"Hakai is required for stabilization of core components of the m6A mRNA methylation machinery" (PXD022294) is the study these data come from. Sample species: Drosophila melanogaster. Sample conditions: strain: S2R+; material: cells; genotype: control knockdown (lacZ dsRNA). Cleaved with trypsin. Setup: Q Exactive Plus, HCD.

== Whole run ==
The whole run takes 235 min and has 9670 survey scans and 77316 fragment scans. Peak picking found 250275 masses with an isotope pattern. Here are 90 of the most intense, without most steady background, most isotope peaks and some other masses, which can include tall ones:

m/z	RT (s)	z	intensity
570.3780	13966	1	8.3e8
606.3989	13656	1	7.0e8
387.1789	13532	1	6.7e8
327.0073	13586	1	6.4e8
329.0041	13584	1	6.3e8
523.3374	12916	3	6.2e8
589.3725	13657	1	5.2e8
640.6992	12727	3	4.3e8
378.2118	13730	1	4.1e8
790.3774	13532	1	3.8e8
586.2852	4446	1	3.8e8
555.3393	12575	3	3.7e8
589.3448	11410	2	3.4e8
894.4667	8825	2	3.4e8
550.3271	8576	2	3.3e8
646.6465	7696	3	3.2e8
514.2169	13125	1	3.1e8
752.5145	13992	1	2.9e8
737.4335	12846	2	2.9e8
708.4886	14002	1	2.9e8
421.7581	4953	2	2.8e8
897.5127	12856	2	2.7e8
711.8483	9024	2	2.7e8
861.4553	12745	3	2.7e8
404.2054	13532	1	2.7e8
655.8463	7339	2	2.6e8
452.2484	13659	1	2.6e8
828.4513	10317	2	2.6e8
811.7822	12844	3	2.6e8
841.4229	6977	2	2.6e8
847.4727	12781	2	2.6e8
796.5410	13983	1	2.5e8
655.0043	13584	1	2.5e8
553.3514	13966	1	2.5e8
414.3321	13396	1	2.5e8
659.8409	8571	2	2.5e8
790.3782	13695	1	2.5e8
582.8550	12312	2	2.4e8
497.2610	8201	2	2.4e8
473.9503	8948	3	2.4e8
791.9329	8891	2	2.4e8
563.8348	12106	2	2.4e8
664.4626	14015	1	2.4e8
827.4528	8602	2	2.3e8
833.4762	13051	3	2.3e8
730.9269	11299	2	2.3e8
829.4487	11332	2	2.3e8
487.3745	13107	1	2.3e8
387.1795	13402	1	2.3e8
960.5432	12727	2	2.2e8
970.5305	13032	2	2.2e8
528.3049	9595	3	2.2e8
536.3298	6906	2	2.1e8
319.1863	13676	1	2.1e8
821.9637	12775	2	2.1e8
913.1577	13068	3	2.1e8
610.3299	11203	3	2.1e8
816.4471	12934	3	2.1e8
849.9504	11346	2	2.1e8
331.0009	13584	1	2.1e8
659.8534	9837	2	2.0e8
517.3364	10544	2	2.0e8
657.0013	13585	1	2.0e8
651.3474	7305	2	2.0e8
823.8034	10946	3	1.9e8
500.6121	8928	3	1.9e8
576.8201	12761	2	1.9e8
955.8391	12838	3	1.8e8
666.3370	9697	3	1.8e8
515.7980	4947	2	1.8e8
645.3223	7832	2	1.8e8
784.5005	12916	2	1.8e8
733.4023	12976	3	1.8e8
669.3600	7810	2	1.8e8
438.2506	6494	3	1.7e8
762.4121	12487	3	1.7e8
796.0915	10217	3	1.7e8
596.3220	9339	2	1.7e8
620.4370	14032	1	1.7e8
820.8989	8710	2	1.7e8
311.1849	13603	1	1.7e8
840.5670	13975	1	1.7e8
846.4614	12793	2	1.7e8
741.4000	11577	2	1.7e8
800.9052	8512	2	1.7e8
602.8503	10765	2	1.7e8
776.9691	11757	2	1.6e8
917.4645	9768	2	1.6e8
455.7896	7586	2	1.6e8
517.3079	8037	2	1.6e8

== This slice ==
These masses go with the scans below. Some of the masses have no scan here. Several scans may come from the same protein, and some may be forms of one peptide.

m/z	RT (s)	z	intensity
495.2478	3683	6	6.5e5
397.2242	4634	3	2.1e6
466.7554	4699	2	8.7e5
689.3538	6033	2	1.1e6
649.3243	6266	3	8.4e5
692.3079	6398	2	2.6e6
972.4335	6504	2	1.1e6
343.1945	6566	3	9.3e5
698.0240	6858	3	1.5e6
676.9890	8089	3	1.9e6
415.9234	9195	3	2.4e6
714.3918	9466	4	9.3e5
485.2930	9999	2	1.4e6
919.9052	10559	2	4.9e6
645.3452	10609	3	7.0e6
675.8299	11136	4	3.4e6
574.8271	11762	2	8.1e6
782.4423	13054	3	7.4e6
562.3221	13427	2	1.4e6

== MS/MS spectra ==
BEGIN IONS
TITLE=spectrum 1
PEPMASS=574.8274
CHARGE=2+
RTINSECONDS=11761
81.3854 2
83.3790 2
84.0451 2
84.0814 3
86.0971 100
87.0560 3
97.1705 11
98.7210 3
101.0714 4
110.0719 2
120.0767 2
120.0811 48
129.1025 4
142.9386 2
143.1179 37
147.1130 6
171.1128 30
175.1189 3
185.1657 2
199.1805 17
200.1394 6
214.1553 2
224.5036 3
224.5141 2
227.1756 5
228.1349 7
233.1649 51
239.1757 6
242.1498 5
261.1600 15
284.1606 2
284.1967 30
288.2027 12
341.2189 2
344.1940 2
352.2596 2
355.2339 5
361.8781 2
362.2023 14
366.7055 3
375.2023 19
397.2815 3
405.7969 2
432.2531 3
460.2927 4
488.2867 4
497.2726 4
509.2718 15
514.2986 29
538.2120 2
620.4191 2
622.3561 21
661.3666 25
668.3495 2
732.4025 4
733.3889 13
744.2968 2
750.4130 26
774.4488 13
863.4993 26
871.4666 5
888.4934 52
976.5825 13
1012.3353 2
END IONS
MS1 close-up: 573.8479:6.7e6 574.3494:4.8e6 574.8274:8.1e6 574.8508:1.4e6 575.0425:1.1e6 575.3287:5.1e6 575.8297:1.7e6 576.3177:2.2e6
Candidates, best first:
* FINLFPEIR: 99%
Protein: AP-2 complex subunit alpha (AP-2alpha, P91926)
Assigned peaks: y1 at 175.1189 | y2 at 288.2027 | y4 at 514.2986 | y5 at 661.3666 | y6 at 774.4488 | y7 at 888.4934 | b2 at 261.1600 | b3 at 375.2023 | b4 at 488.2867 | b6 at 732.4025 | y4-NH3 at 497.2726 | y7-NH3 at 871.4666 | a2 at 233.1649 | a4 at 460.2927 | int IN-CO at 200.1394 | int IN at 228.1349 | int INL at 341.2189 | imm(E-H2O) at 84.0451 | imm(L/I) at 86.0971 | imm(N) at 87.0560 | imm(F) at 120.0811
Looks chimeric with: GILLQLFGGTK, charge 2, m/z 573.85; its peaks: y1 at 147.1130 | b2 at 171.1128 | b3 at 284.1967 | y4 at 362.2023 | b4 at 397.2815 | y5 at 509.2718 | y6 at 622.3561 | y7 at 750.4130 | y8 at 863.4993 | y9 at 976.5825

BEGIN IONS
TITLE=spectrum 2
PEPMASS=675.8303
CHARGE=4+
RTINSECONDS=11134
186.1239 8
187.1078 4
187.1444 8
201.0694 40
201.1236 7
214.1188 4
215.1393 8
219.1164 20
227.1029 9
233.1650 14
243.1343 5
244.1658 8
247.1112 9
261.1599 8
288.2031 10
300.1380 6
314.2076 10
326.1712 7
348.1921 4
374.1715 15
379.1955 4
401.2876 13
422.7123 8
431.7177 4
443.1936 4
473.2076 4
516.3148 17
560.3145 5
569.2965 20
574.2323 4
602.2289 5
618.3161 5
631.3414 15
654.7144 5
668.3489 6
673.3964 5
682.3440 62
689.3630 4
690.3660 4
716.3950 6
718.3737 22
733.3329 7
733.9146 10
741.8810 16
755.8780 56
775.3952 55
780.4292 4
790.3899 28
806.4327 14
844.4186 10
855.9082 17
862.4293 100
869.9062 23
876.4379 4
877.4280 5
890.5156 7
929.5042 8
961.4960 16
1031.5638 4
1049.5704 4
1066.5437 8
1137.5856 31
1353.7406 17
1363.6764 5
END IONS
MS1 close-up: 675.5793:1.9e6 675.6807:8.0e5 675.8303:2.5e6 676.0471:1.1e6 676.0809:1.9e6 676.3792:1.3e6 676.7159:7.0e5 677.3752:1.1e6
Candidates, best first: unidentified

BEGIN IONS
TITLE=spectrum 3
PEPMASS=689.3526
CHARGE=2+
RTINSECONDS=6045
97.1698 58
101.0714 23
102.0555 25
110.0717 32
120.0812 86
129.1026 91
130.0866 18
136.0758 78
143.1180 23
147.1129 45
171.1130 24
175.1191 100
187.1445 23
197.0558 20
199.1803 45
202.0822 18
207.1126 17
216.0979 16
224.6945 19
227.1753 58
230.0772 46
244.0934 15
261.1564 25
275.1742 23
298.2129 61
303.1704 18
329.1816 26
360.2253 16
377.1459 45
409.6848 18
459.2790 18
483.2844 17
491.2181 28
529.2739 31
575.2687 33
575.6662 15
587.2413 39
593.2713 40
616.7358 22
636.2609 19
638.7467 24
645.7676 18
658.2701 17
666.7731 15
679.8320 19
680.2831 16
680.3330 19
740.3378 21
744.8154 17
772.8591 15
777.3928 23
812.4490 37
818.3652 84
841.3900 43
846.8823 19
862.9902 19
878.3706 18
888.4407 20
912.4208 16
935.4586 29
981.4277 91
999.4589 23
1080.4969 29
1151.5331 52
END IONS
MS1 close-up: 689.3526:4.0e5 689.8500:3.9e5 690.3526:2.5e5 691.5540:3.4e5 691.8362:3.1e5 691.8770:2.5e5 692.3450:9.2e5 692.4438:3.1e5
Candidates, best first:
* LIAVYPNDDTTR: 80%
Protein: Dystrophin, isoforms A/C/F/G/H (Dys, Q9VDW6), if the peptide is right
Assigned peaks: y1 at 175.1191 | y7 at 818.3652 | y7^2 at 409.6848 | y8 at 981.4277 | y8^2 at 491.2181 | y9 at 1080.4969 | y10 at 1151.5331 | b2 at 227.1753 | b3 at 298.2129 | a2 at 199.1803 | imm(Y) at 136.0758
Looks chimeric with: NDFSATFPSSM[+15.9949]R, charge 2, m/z 688.30; its peaks: b2 at 230.0772 | b3 at 377.1459 | y5 at 593.2713 | b6 at 636.2609 | y6 at 740.3378 | y7 at 841.3900 | y8 at 912.4208 | y9 at 999.4589

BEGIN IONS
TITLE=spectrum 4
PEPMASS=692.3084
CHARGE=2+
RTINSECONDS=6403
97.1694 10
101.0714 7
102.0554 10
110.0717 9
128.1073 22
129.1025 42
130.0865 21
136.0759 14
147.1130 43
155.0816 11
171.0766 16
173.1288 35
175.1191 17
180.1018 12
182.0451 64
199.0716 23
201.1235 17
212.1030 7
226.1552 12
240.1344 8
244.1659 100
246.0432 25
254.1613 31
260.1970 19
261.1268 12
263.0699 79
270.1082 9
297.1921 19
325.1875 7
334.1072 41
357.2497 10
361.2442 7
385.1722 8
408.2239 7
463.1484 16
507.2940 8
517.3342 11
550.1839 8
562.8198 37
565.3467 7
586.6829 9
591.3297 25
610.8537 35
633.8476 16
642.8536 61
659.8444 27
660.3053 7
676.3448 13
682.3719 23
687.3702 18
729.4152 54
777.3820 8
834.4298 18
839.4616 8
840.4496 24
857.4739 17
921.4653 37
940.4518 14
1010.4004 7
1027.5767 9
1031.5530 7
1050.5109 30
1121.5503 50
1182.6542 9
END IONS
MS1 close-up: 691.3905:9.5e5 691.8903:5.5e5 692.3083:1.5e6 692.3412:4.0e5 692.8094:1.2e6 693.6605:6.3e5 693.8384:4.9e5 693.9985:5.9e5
Candidates, best first:
* DM[+15.9949]AESFSNEIPK: 99%
Protein: AP-2 complex subunit alpha (AP-2alpha, P91926)
Assigned peaks: y1 at 147.1130 | y2 at 244.1659 | y3 at 357.2497 | y6 at 687.3702 | y7 at 834.4298 | y8 at 921.4653 | y9 at 1050.5109 | y10 at 1121.5503 | b2 at 263.0699 | b3 at 334.1072 | b4 at 463.1484 | b5 at 550.1839 | y1-H2O at 129.1025 | y1-NH3 at 130.0865 | y2-H2O at 226.1552 | b2-CH4SO at 199.0716 | b3-CH4SO at 270.1082 | precursor-CH4SO^2 at 660.3053 | imm(E) at 102.0554

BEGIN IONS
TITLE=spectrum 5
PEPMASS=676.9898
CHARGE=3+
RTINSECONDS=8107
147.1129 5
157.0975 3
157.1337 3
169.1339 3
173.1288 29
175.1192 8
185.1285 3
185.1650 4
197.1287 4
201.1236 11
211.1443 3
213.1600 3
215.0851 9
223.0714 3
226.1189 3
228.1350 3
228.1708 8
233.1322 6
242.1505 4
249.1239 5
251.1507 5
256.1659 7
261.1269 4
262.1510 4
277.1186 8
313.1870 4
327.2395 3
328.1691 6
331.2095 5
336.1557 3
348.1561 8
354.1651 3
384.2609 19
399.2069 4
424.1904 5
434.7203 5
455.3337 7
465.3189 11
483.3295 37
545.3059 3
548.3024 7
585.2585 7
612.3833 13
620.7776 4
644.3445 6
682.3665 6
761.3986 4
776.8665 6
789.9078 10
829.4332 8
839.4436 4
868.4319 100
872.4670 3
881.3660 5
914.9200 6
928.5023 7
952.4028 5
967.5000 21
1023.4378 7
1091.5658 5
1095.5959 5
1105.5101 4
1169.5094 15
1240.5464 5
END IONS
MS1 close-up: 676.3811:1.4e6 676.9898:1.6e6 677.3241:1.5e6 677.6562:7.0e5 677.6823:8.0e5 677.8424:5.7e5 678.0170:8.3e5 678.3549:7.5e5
Candidates, best first:
* TVFEALQAPAC[+125.0477]HENM[+15.9949]VK: 90%
Protein: AP-2 complex subunit alpha (AP-2alpha, P91926)
Assigned peaks: y1 at 147.1129 | y9 at 1169.5094 | y9^2 at 585.2585 | y10 at 1240.5464 | y10^2 at 620.7776 | y13^2 at 776.8665 | y15^2 at 914.9200 | b2 at 201.1236 | y2-H2O at 228.1708 | y9-CH4SO at 1105.5101 | a2 at 173.1288
Looks chimeric with: VGVKVPQFSFSR, charge 2, m/z 675.88; its peaks: b2 at 157.0975 | y1 at 175.1192 | b3 at 256.1659 | y2 at 262.1510 | b4 at 384.2609 | b5 at 483.3295 | y7 at 868.4319 | y8 at 967.5000 | y9 at 1095.5959

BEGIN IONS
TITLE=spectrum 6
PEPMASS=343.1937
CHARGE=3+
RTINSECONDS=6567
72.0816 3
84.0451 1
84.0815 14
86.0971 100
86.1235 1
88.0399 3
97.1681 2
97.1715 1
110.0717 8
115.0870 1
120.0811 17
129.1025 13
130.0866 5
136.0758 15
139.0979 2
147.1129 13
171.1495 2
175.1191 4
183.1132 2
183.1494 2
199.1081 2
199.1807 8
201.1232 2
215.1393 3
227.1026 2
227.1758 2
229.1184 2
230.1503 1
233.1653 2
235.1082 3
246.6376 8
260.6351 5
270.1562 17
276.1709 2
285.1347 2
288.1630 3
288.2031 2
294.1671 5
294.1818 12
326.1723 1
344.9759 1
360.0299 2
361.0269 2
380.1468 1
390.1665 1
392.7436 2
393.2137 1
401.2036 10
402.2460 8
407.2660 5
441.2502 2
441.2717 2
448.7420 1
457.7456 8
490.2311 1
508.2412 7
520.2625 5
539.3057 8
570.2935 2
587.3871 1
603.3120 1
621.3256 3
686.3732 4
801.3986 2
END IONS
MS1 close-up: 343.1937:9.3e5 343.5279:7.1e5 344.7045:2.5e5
Candidates, best first:
* LLDFHNIR: 99%
Protein: Small ribosomal subunit protein eS17 (RpS17, P17704)
Assigned peaks: y1 at 175.1191 | y2 at 288.2031 | y3 at 402.2460 | y4 at 539.3057 | y4^2 at 270.1562 | y5 at 686.3732 | y6 at 801.3986 | y6^2 at 401.2036 | y7^2 at 457.7456 | b2 at 227.1758 | y7-H2O^2 at 448.7420 | a2 at 199.1807 | int LD-CO at 201.1232 | int LD at 229.1184 | int FH at 285.1347 | imm(L/I) at 86.0971 | imm(D) at 88.0399 | imm(H) at 110.0717 | imm(F) at 120.0811

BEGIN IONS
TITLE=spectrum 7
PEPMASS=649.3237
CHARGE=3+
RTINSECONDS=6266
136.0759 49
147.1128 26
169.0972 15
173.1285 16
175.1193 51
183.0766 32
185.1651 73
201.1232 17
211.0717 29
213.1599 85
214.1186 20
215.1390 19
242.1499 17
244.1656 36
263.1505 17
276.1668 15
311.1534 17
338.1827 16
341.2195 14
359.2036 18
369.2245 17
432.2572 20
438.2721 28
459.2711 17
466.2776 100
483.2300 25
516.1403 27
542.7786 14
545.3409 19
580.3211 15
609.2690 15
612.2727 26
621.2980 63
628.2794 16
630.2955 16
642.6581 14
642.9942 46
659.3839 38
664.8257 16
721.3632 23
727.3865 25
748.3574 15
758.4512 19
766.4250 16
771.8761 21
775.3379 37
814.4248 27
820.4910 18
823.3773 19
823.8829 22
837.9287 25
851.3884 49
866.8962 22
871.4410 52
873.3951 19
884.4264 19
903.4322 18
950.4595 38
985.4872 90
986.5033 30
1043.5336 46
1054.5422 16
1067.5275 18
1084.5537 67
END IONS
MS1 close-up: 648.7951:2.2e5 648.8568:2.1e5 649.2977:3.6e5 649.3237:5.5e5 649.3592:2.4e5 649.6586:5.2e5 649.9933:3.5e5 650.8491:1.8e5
Candidates, best first:
* RNPDEYKGC[+125.0477]VNLAVSR: 99%
Protein: AP-2 complex subunit alpha (AP-2alpha, P91926)
Assigned peaks: y1 at 175.1193 | y4 at 432.2572 | y5 at 545.3409 | y6 at 659.3839 | y7 at 758.4512 | y8 at 986.5033 | y9 at 1043.5336 | b4 at 483.2300 | b5 at 612.2727 | b6 at 775.3379 | b7 at 903.4322 | imm(Y) at 136.0759

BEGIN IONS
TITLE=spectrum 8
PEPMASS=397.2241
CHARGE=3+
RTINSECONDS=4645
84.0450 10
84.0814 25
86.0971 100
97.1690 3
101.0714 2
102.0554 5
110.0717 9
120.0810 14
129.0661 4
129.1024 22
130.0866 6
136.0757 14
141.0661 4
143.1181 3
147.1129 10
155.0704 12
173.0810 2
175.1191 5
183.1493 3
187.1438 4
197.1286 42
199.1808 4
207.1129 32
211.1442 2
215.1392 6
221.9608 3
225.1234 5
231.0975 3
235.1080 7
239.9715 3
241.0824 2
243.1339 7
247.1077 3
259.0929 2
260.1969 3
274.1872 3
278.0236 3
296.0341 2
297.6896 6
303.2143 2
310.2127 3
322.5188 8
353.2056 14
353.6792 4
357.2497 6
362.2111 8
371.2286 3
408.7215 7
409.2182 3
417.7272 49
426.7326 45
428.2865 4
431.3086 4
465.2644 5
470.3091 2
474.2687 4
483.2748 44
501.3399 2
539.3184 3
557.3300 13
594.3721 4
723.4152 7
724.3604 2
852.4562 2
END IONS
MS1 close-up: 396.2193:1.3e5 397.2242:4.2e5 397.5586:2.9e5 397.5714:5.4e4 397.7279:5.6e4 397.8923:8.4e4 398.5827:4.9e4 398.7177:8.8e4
Candidates, best first:
* LELEKW[+31.9898]LAR: 80%
Protein: Dystrophin, isoforms A/C/F/G/H (Dys, Q9VDW6), if the peptide is right
Assigned peaks: y1 at 175.1191 | y5^2 at 353.2056 | y6^2 at 417.7272 | y7^2 at 474.2687 | b2 at 243.1339 | y6-H2O^2 at 408.7215 | y6-NH3^2 at 409.2182 | y7-H2O^2 at 465.2644 | b2-H2O at 225.1234 | a2 at 215.1392 | int LEK at 371.2286 | imm(E-H2O) at 84.0450 | imm(K-NH3) at 84.0814 | imm(L/I) at 86.0971 | imm(E) at 102.0554

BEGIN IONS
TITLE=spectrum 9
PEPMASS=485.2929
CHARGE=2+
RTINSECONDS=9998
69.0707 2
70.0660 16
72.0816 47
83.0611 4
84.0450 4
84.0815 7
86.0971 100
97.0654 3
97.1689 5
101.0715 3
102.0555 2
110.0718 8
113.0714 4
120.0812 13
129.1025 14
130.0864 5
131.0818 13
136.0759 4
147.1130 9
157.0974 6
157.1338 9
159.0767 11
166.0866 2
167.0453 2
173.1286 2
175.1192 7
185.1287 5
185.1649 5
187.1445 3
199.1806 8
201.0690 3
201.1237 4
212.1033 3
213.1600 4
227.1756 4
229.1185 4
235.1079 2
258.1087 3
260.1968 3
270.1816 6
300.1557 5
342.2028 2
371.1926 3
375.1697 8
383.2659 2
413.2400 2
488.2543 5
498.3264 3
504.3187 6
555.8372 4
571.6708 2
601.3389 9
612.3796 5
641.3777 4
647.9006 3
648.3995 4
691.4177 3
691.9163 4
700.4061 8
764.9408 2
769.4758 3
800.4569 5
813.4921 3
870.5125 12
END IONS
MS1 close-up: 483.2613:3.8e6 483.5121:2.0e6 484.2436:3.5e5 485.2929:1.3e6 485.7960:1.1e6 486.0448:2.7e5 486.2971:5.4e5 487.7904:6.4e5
Candidates, best first:
* VGLVLLC[+125.0477]K: 99%
Protein: Dystrophin, isoforms A/C/F/G/H (Dys, Q9VDW6)
Assigned peaks: y1 at 147.1130 | y2 at 375.1697 | y3 at 488.2543 | y4 at 601.3389 | y5 at 700.4061 | y6 at 813.4921 | y7 at 870.5125 | b2 at 157.0974 | b3 at 270.1816 | y1-NH3 at 130.0864 | a2 at 129.1025 | int LV-CO at 185.1649 | int LL-CO at 199.1806 | int LV at 213.1600 | int LL at 227.1756 | int GLVL at 383.2659 | imm(V) at 72.0816 | imm(K-NH3) at 84.0815 | imm(L/I) at 86.0971

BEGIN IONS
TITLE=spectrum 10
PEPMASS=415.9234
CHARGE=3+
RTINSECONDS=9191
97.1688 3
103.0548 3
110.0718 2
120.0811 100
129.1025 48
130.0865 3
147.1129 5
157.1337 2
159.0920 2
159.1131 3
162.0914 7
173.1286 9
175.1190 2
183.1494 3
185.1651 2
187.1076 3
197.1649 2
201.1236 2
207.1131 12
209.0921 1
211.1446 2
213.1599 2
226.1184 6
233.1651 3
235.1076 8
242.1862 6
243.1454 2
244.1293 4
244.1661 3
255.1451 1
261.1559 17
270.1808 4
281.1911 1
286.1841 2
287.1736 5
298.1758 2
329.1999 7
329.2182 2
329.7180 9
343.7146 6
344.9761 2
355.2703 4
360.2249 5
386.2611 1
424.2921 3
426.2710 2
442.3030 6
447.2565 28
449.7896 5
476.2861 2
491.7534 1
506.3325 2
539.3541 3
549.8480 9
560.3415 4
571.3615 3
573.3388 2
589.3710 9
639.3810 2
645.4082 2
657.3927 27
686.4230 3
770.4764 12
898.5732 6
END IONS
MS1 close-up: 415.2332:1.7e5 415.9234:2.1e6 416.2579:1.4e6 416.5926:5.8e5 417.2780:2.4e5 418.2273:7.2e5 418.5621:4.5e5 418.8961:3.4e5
Candidates, best first:
* FSIKLPLSVNK: 99%
Protein: AP-2 complex subunit alpha (AP-2alpha, P91926)
Assigned peaks: y1 at 147.1129 | y2 at 261.1559 | y3 at 360.2249 | y4 at 447.2565 | y5 at 560.3415 | y6 at 657.3927 | y6^2 at 329.1999 | y7 at 770.4764 | y8 at 898.5732 | y8^2 at 449.7896 | y9^2 at 506.3325 | y10^2 at 549.8480 | b2 at 235.1076 | b4 at 476.2861 | b5 at 589.3710 | b6 at 686.4230 | b6^2 at 343.7146 | y1-H2O at 129.1025 | y1-NH3 at 130.0865 | y2-H2O at 243.1454 | y2-NH3 at 244.1293 | y6-H2O at 639.3810 | b5-H2O at 571.3615 | b5-H2O^2 at 286.1841 | a2 at 207.1131 | int SV-CO at 159.1131 | int SI-CO at 173.1286 | int LP-CO at 183.1494 | int SV at 187.1076 | int SI at 201.1236 | int LP at 211.1446 | int IK at 242.1862 | int PLS at 298.1758 | int SIK at 329.2182 | int IKL at 355.2703 | int SIKL at 442.3030 | imm(F) at 120.0811

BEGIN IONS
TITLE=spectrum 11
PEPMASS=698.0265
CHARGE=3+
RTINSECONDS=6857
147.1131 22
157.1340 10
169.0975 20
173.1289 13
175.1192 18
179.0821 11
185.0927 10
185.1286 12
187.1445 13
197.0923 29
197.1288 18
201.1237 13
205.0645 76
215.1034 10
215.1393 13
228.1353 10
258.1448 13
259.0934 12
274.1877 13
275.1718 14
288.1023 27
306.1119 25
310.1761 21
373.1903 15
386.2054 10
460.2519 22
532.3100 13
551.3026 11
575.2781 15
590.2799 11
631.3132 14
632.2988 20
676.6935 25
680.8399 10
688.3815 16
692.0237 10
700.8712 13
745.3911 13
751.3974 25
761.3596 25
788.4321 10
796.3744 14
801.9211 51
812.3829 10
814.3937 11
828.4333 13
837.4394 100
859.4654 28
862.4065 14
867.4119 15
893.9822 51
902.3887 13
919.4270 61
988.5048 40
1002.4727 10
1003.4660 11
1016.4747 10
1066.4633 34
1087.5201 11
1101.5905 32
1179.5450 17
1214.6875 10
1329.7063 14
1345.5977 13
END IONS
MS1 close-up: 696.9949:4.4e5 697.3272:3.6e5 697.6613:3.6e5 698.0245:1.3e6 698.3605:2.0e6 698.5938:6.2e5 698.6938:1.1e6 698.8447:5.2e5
Candidates, best first:
* M[+15.9949]GTIATTADILEAQQKEQK: 99%
Protein: Dystrophin, isoforms A/C/F/G/H (Dys, Q9VDW6)
Assigned peaks: y1 at 147.1131 | y2 at 275.1718 | y4 at 532.3100 | y6 at 788.4321 | y7 at 859.4654 | y8 at 988.5048 | y9 at 1101.5905 | y9^2 at 551.3026 | y11 at 1329.7063 | y12^2 at 700.8712 | y13^2 at 751.3974 | y14^2 at 801.9211 | y15^2 at 837.4394 | y16^2 at 893.9822 | b2 at 205.0645 | b3 at 306.1119 | y2-NH3 at 258.1448 | y3-H2O at 386.2054 | y15-H2O^2 at 828.4333 | b3-H2O at 288.1023 | b9-CH4SO at 814.3937 | precursor-CH4SO^3 at 676.6935 | precursor-H2O^3 at 692.0237 | int IA-CO at 157.1340 | int IA at 185.1286 | int TI-CO at 187.1445 | int TI-H2O at 197.1288 | int TI at 215.1393

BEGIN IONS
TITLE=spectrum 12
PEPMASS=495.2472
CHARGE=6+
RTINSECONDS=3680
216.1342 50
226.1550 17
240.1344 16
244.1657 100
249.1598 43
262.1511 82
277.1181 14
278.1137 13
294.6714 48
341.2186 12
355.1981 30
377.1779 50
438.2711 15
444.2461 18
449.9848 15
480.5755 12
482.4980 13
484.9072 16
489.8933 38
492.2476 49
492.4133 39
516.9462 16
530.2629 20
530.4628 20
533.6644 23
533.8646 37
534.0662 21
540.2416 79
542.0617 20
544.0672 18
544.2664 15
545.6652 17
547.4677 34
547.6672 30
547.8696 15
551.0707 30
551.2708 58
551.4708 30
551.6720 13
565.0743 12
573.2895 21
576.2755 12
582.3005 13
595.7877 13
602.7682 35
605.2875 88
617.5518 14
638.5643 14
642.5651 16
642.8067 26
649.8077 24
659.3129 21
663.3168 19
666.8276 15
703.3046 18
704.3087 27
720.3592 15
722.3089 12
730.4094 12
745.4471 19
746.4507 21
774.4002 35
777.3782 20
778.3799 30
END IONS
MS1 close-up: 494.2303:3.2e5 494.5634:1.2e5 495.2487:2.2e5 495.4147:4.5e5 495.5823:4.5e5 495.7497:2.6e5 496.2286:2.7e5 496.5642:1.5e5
Candidates, best first:
* YLVFGC[+125.0477]QFLTNRRHMEWLSSEPK: 25%
Protein: CG32651-PA (CG32651, A9YGU9), if the peptide is right
Assigned peaks: y2 at 244.1657 | y12^2 at 778.3799 | y17^3 at 720.3592 | y2-H2O at 226.1550 | y3-H2O at 355.1981 | a2 at 249.1598 | precursor-H2O^6 at 492.2476 | precursor-NH3^6 at 492.4133

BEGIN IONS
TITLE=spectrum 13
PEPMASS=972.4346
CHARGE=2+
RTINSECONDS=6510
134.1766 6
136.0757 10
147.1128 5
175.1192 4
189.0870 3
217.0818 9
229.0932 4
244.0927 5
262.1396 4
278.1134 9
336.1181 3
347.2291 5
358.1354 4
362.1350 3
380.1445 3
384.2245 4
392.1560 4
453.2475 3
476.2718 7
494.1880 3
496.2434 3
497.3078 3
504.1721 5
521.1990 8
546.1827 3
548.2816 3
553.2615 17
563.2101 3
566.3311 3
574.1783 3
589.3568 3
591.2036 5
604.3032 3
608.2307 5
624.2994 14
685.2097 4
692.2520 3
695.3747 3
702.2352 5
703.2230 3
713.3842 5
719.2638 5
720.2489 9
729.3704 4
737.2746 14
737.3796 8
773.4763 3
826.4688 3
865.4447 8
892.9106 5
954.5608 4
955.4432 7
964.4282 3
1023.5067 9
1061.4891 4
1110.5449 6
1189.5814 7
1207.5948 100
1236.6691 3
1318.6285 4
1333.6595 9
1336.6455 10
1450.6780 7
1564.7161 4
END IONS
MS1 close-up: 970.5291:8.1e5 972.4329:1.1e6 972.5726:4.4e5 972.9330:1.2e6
Candidates, best first:
* SEYNNEPSGTGALAGSFDK: 99%
Protein: Dystrophin, isoforms A/C/F/G/H (Dys, Q9VDW6)
Assigned peaks: y1 at 147.1128 | y2 at 262.1396 | y4 at 496.2434 | y5 at 553.2615 | y6 at 624.2994 | y7 at 737.3796 | y9 at 865.4447 | y11 at 1023.5067 | y12 at 1110.5449 | y13 at 1207.5948 | y13^2 at 604.3032 | y14 at 1336.6455 | y15 at 1450.6780 | y16 at 1564.7161 | b2 at 217.0818 | b3 at 380.1445 | b4 at 494.1880 | b5 at 608.2307 | b6 at 737.2746 | y13-H2O at 1189.5814 | y14-H2O at 1318.6285 | b3-H2O at 362.1350 | b5-NH3 at 591.2036 | b6-H2O at 719.2638 | b6-NH3 at 720.2489 | a2 at 189.0870 | int NN at 229.0932 | int NE at 244.0927 | int YN at 278.1134 | int NNE at 358.1354 | int YNN at 392.1560 | int EYNN at 521.1990 | imm(Y) at 136.0757

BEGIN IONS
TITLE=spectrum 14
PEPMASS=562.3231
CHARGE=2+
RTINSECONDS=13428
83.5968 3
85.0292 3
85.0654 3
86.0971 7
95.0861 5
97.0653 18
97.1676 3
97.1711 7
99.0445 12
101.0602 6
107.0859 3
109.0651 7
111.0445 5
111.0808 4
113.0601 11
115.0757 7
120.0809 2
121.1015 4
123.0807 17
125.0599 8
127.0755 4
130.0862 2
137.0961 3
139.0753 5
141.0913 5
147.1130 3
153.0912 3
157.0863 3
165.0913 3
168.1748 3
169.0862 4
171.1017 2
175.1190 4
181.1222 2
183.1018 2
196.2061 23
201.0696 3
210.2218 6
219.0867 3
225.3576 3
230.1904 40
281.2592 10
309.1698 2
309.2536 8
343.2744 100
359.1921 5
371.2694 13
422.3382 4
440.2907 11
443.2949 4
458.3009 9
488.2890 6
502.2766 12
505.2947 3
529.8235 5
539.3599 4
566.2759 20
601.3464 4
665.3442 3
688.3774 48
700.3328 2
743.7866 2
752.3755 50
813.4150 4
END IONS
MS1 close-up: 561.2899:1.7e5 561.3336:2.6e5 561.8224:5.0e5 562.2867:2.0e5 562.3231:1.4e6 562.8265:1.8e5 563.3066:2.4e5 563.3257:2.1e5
Candidates, best first: not identified

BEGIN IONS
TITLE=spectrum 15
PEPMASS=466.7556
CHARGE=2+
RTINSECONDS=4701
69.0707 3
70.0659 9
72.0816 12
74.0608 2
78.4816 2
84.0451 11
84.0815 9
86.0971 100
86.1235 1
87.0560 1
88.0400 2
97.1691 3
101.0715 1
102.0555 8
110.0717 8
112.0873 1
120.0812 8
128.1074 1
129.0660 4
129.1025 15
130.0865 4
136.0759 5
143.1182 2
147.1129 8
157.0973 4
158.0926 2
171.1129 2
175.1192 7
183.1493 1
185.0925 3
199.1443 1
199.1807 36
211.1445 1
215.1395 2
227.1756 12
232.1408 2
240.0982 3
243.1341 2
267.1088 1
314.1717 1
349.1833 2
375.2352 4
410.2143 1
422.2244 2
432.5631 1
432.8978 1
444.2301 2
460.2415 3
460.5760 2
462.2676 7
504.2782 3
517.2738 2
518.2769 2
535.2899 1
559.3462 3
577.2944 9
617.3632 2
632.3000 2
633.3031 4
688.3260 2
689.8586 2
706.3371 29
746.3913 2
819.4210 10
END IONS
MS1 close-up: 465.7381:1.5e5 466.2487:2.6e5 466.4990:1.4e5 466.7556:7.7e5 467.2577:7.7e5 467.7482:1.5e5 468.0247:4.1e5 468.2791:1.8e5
Candidates, best first:
* ILEDLSSR: 99%
Protein: Dystrophin, isoforms A/C/F/G/H (Dys, Q9VDW6)
Assigned peaks: y1 at 175.1192 | y3 at 349.1833 | y4 at 462.2676 | y5 at 577.2944 | y6 at 706.3371 | y7 at 819.4210 | y7^2 at 410.2143 | b2 at 227.1756 | y1-NH3 at 158.0926 | y6-H2O at 688.3260 | a2 at 199.1807 | int LE-CO at 215.1395 | int LE at 243.1341 | imm(E-H2O) at 84.0451 | imm(L/I) at 86.0971 | imm(D) at 88.0400 | imm(E) at 102.0555 | imm(R-NH3) at 112.0873

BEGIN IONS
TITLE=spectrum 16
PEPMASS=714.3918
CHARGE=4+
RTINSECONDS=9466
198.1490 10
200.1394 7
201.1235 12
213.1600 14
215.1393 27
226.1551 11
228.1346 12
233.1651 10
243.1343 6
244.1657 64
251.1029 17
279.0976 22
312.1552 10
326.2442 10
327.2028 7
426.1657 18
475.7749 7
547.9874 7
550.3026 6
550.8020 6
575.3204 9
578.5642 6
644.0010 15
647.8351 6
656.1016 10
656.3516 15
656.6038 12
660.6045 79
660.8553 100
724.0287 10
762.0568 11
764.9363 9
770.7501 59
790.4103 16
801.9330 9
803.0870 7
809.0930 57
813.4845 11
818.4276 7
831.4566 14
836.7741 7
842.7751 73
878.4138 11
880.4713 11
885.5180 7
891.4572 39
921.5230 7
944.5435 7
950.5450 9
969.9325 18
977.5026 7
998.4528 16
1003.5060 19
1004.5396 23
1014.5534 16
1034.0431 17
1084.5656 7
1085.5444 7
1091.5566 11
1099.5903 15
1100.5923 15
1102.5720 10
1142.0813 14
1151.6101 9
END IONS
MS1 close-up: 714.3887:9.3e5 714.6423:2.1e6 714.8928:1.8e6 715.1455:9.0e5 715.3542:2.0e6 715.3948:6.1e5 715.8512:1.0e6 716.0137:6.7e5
Candidates, best first: unassigned

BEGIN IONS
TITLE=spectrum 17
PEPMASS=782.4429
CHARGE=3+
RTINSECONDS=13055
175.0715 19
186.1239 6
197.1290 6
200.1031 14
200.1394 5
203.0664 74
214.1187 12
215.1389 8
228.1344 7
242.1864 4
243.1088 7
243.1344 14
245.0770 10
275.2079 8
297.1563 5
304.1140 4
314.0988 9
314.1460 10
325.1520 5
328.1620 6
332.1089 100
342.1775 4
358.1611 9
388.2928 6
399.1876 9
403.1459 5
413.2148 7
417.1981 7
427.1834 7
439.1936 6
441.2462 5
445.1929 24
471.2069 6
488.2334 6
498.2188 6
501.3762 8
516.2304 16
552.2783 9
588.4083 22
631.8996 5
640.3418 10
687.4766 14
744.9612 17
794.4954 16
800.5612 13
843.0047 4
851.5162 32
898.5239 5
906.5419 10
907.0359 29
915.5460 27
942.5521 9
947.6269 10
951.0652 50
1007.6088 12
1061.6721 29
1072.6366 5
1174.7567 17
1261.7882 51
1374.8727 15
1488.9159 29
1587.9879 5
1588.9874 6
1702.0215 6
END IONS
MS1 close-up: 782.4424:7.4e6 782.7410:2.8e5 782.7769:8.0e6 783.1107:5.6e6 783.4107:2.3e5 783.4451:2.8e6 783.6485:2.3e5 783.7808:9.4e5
Candidates, best first:
* SDELAQNVNLSINFLVSLLKK: 99%
Protein: Large ribosomal subunit protein uL1 (RpL10Ab, Q9VTP4)
Assigned peaks: y2 at 275.2079 | y3 at 388.2928 | y4 at 501.3762 | y5 at 588.4083 | y6 at 687.4766 | y7 at 800.5612 | y8 at 947.6269 | y9 at 1061.6721 | y10 at 1174.7567 | y11 at 1261.7882 | y12 at 1374.8727 | y13 at 1488.9159 | y13^2 at 744.9612 | y14 at 1587.9879 | y14^2 at 794.4954 | y15 at 1702.0215 | y15^2 at 851.5162 | y16^2 at 915.5460 | y17^2 at 951.0652 | y18^2 at 1007.6088 | b2 at 203.0664 | b3 at 332.1089 | b4 at 445.1929 | b5 at 516.2304 | y15-NH3^2 at 843.0047 | y16-H2O^2 at 906.5419 | y16-NH3^2 at 907.0359 | y17-NH3^2 at 942.5521 | b3-H2O at 314.0988 | b4-H2O at 427.1834 | b5-H2O at 498.2188 | a2 at 175.0715 | a3 at 304.1140 | a4 at 417.1981 | a5 at 488.2334 | int NV-CO at 186.1239 | int AQ at 200.1031 | int NL-CO at 200.1394 | int NV at 214.1187 | int EL-CO at 215.1389 | int NL at 228.1344 | int LK at 242.1864 | int QN at 243.1088 | int EL at 243.1344 | int DE at 245.0770 | int AQN at 314.1460 | int NVN at 328.1620 | int QNV at 342.1775 | int DEL at 358.1611 | int AQNV at 413.2148 | int NVNL at 441.2462 | y14+i at 1588.9874

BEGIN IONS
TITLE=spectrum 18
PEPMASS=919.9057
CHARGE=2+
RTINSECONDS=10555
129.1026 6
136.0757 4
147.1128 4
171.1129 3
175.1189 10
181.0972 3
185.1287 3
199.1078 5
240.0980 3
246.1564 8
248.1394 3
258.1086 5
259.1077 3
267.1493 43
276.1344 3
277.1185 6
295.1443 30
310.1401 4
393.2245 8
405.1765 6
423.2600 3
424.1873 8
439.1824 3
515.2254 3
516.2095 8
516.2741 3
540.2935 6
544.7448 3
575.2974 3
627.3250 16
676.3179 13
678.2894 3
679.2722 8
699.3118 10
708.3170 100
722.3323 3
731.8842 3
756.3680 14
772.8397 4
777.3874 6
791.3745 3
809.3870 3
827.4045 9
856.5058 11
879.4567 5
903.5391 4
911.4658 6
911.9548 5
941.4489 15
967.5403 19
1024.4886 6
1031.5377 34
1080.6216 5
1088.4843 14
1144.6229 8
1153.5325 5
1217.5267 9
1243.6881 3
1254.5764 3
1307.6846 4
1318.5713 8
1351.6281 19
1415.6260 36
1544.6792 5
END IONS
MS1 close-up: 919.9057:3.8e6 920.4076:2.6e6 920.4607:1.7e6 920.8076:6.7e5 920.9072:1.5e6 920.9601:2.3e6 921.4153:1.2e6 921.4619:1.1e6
Candidates, best first:
* FFEPTEM[+15.9949]NAESFFAR: 99%
Protein: AP-2 complex subunit alpha (AP-2alpha, P91926)
Assigned peaks: y1 at 175.1189 | y2 at 246.1564 | y3 at 393.2245 | y4 at 540.2935 | y5 at 627.3250 | y6 at 756.3680 | y7 at 827.4045 | y8 at 941.4489 | y9 at 1088.4843 | y9^2 at 544.7448 | y10 at 1217.5267 | y11 at 1318.5713 | y12 at 1415.6260 | y12^2 at 708.3170 | y13 at 1544.6792 | y13^2 at 772.8397 | b2 at 295.1443 | b3 at 424.1873 | y7-H2O at 809.3870 | y9-CH4SO at 1024.4886 | y10-CH4SO at 1153.5325 | y11-CH4SO at 1254.5764 | y12-CH4SO at 1351.6281 | y12-CH4SO^2 at 676.3179 | y12-H2O^2 at 699.3118 | a2 at 267.1493 | int PT-CO at 171.1129 | int PT-H2O at 181.0972 | int PT at 199.1078 | int FE-H2O at 259.1077 | int FE at 277.1185
Looks chimeric with: QFEQYLPLVM[+15.9949]GPVM[+15.9949]R, charge 2, m/z 920.46; its peaks: b2 at 276.1344 | b3 at 405.1765 | y5 at 575.2974 | y6 at 722.3323 | y9 at 1031.5377 | y10 at 1144.6229 | y11 at 1307.6846

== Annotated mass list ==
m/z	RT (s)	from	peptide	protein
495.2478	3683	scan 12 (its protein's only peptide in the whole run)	YLVFGC[+125.0477]QFLTNRRHMEWLSSEPK (only a guess)	CG32651-PA (A9YGU9), if the peptide is right (rests on one peptide)
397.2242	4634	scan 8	LELEKW[+31.9898]LAR (uncertain)	Dys, if the peptide is right
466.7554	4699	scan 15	ILEDLSSR	Dys
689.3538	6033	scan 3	LIAVYPNDDTTR (uncertain)	Dys, if the peptide is right
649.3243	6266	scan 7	RNPDEYKGC[+125.0477]VNLAVSR	AP-2alpha
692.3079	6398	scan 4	DM[+15.9949]AESFSNEIPK	AP-2alpha
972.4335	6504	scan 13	SEYNNEPSGTGALAGSFDK	Dys
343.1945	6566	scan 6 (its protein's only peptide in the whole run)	LLDFHNIR	RpS17 (rests on one peptide)
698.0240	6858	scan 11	M[+15.9949]GTIATTADILEAQQKEQK	Dys
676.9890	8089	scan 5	TVFEALQAPAC[+125.0477]HENM[+15.9949]VK	AP-2alpha
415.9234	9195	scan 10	FSIKLPLSVNK	AP-2alpha
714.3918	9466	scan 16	not assigned	-
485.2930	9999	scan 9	VGLVLLC[+125.0477]K	Dys
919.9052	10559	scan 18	FFEPTEM[+15.9949]NAESFFAR	AP-2alpha
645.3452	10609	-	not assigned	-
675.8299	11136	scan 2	not assigned	-
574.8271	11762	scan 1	FINLFPEIR	AP-2alpha
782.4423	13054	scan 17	SDELAQNVNLSINFLVSLLKK	RpL10Ab
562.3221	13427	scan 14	not assigned	-

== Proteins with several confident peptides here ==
- Scans 1, 4, 5, 7, 10 and 18: 6 peptides of AP-2 complex subunit alpha (AP-2alpha, P91926). These scans cover residues 141-152, 216-231, 482-498, 548-556 and 816-841 of its 940 residues.
- Scans 9, 11, 13 and 15: 4 peptides of Dystrophin, isoforms A/C/F/G/H (Dys, Q9VDW6). These scans cover residues 2226-2244, 2392-2410, 2723-2730 and 2991-2998 of its 3598 residues. Scans 3 and 8 may belong here too.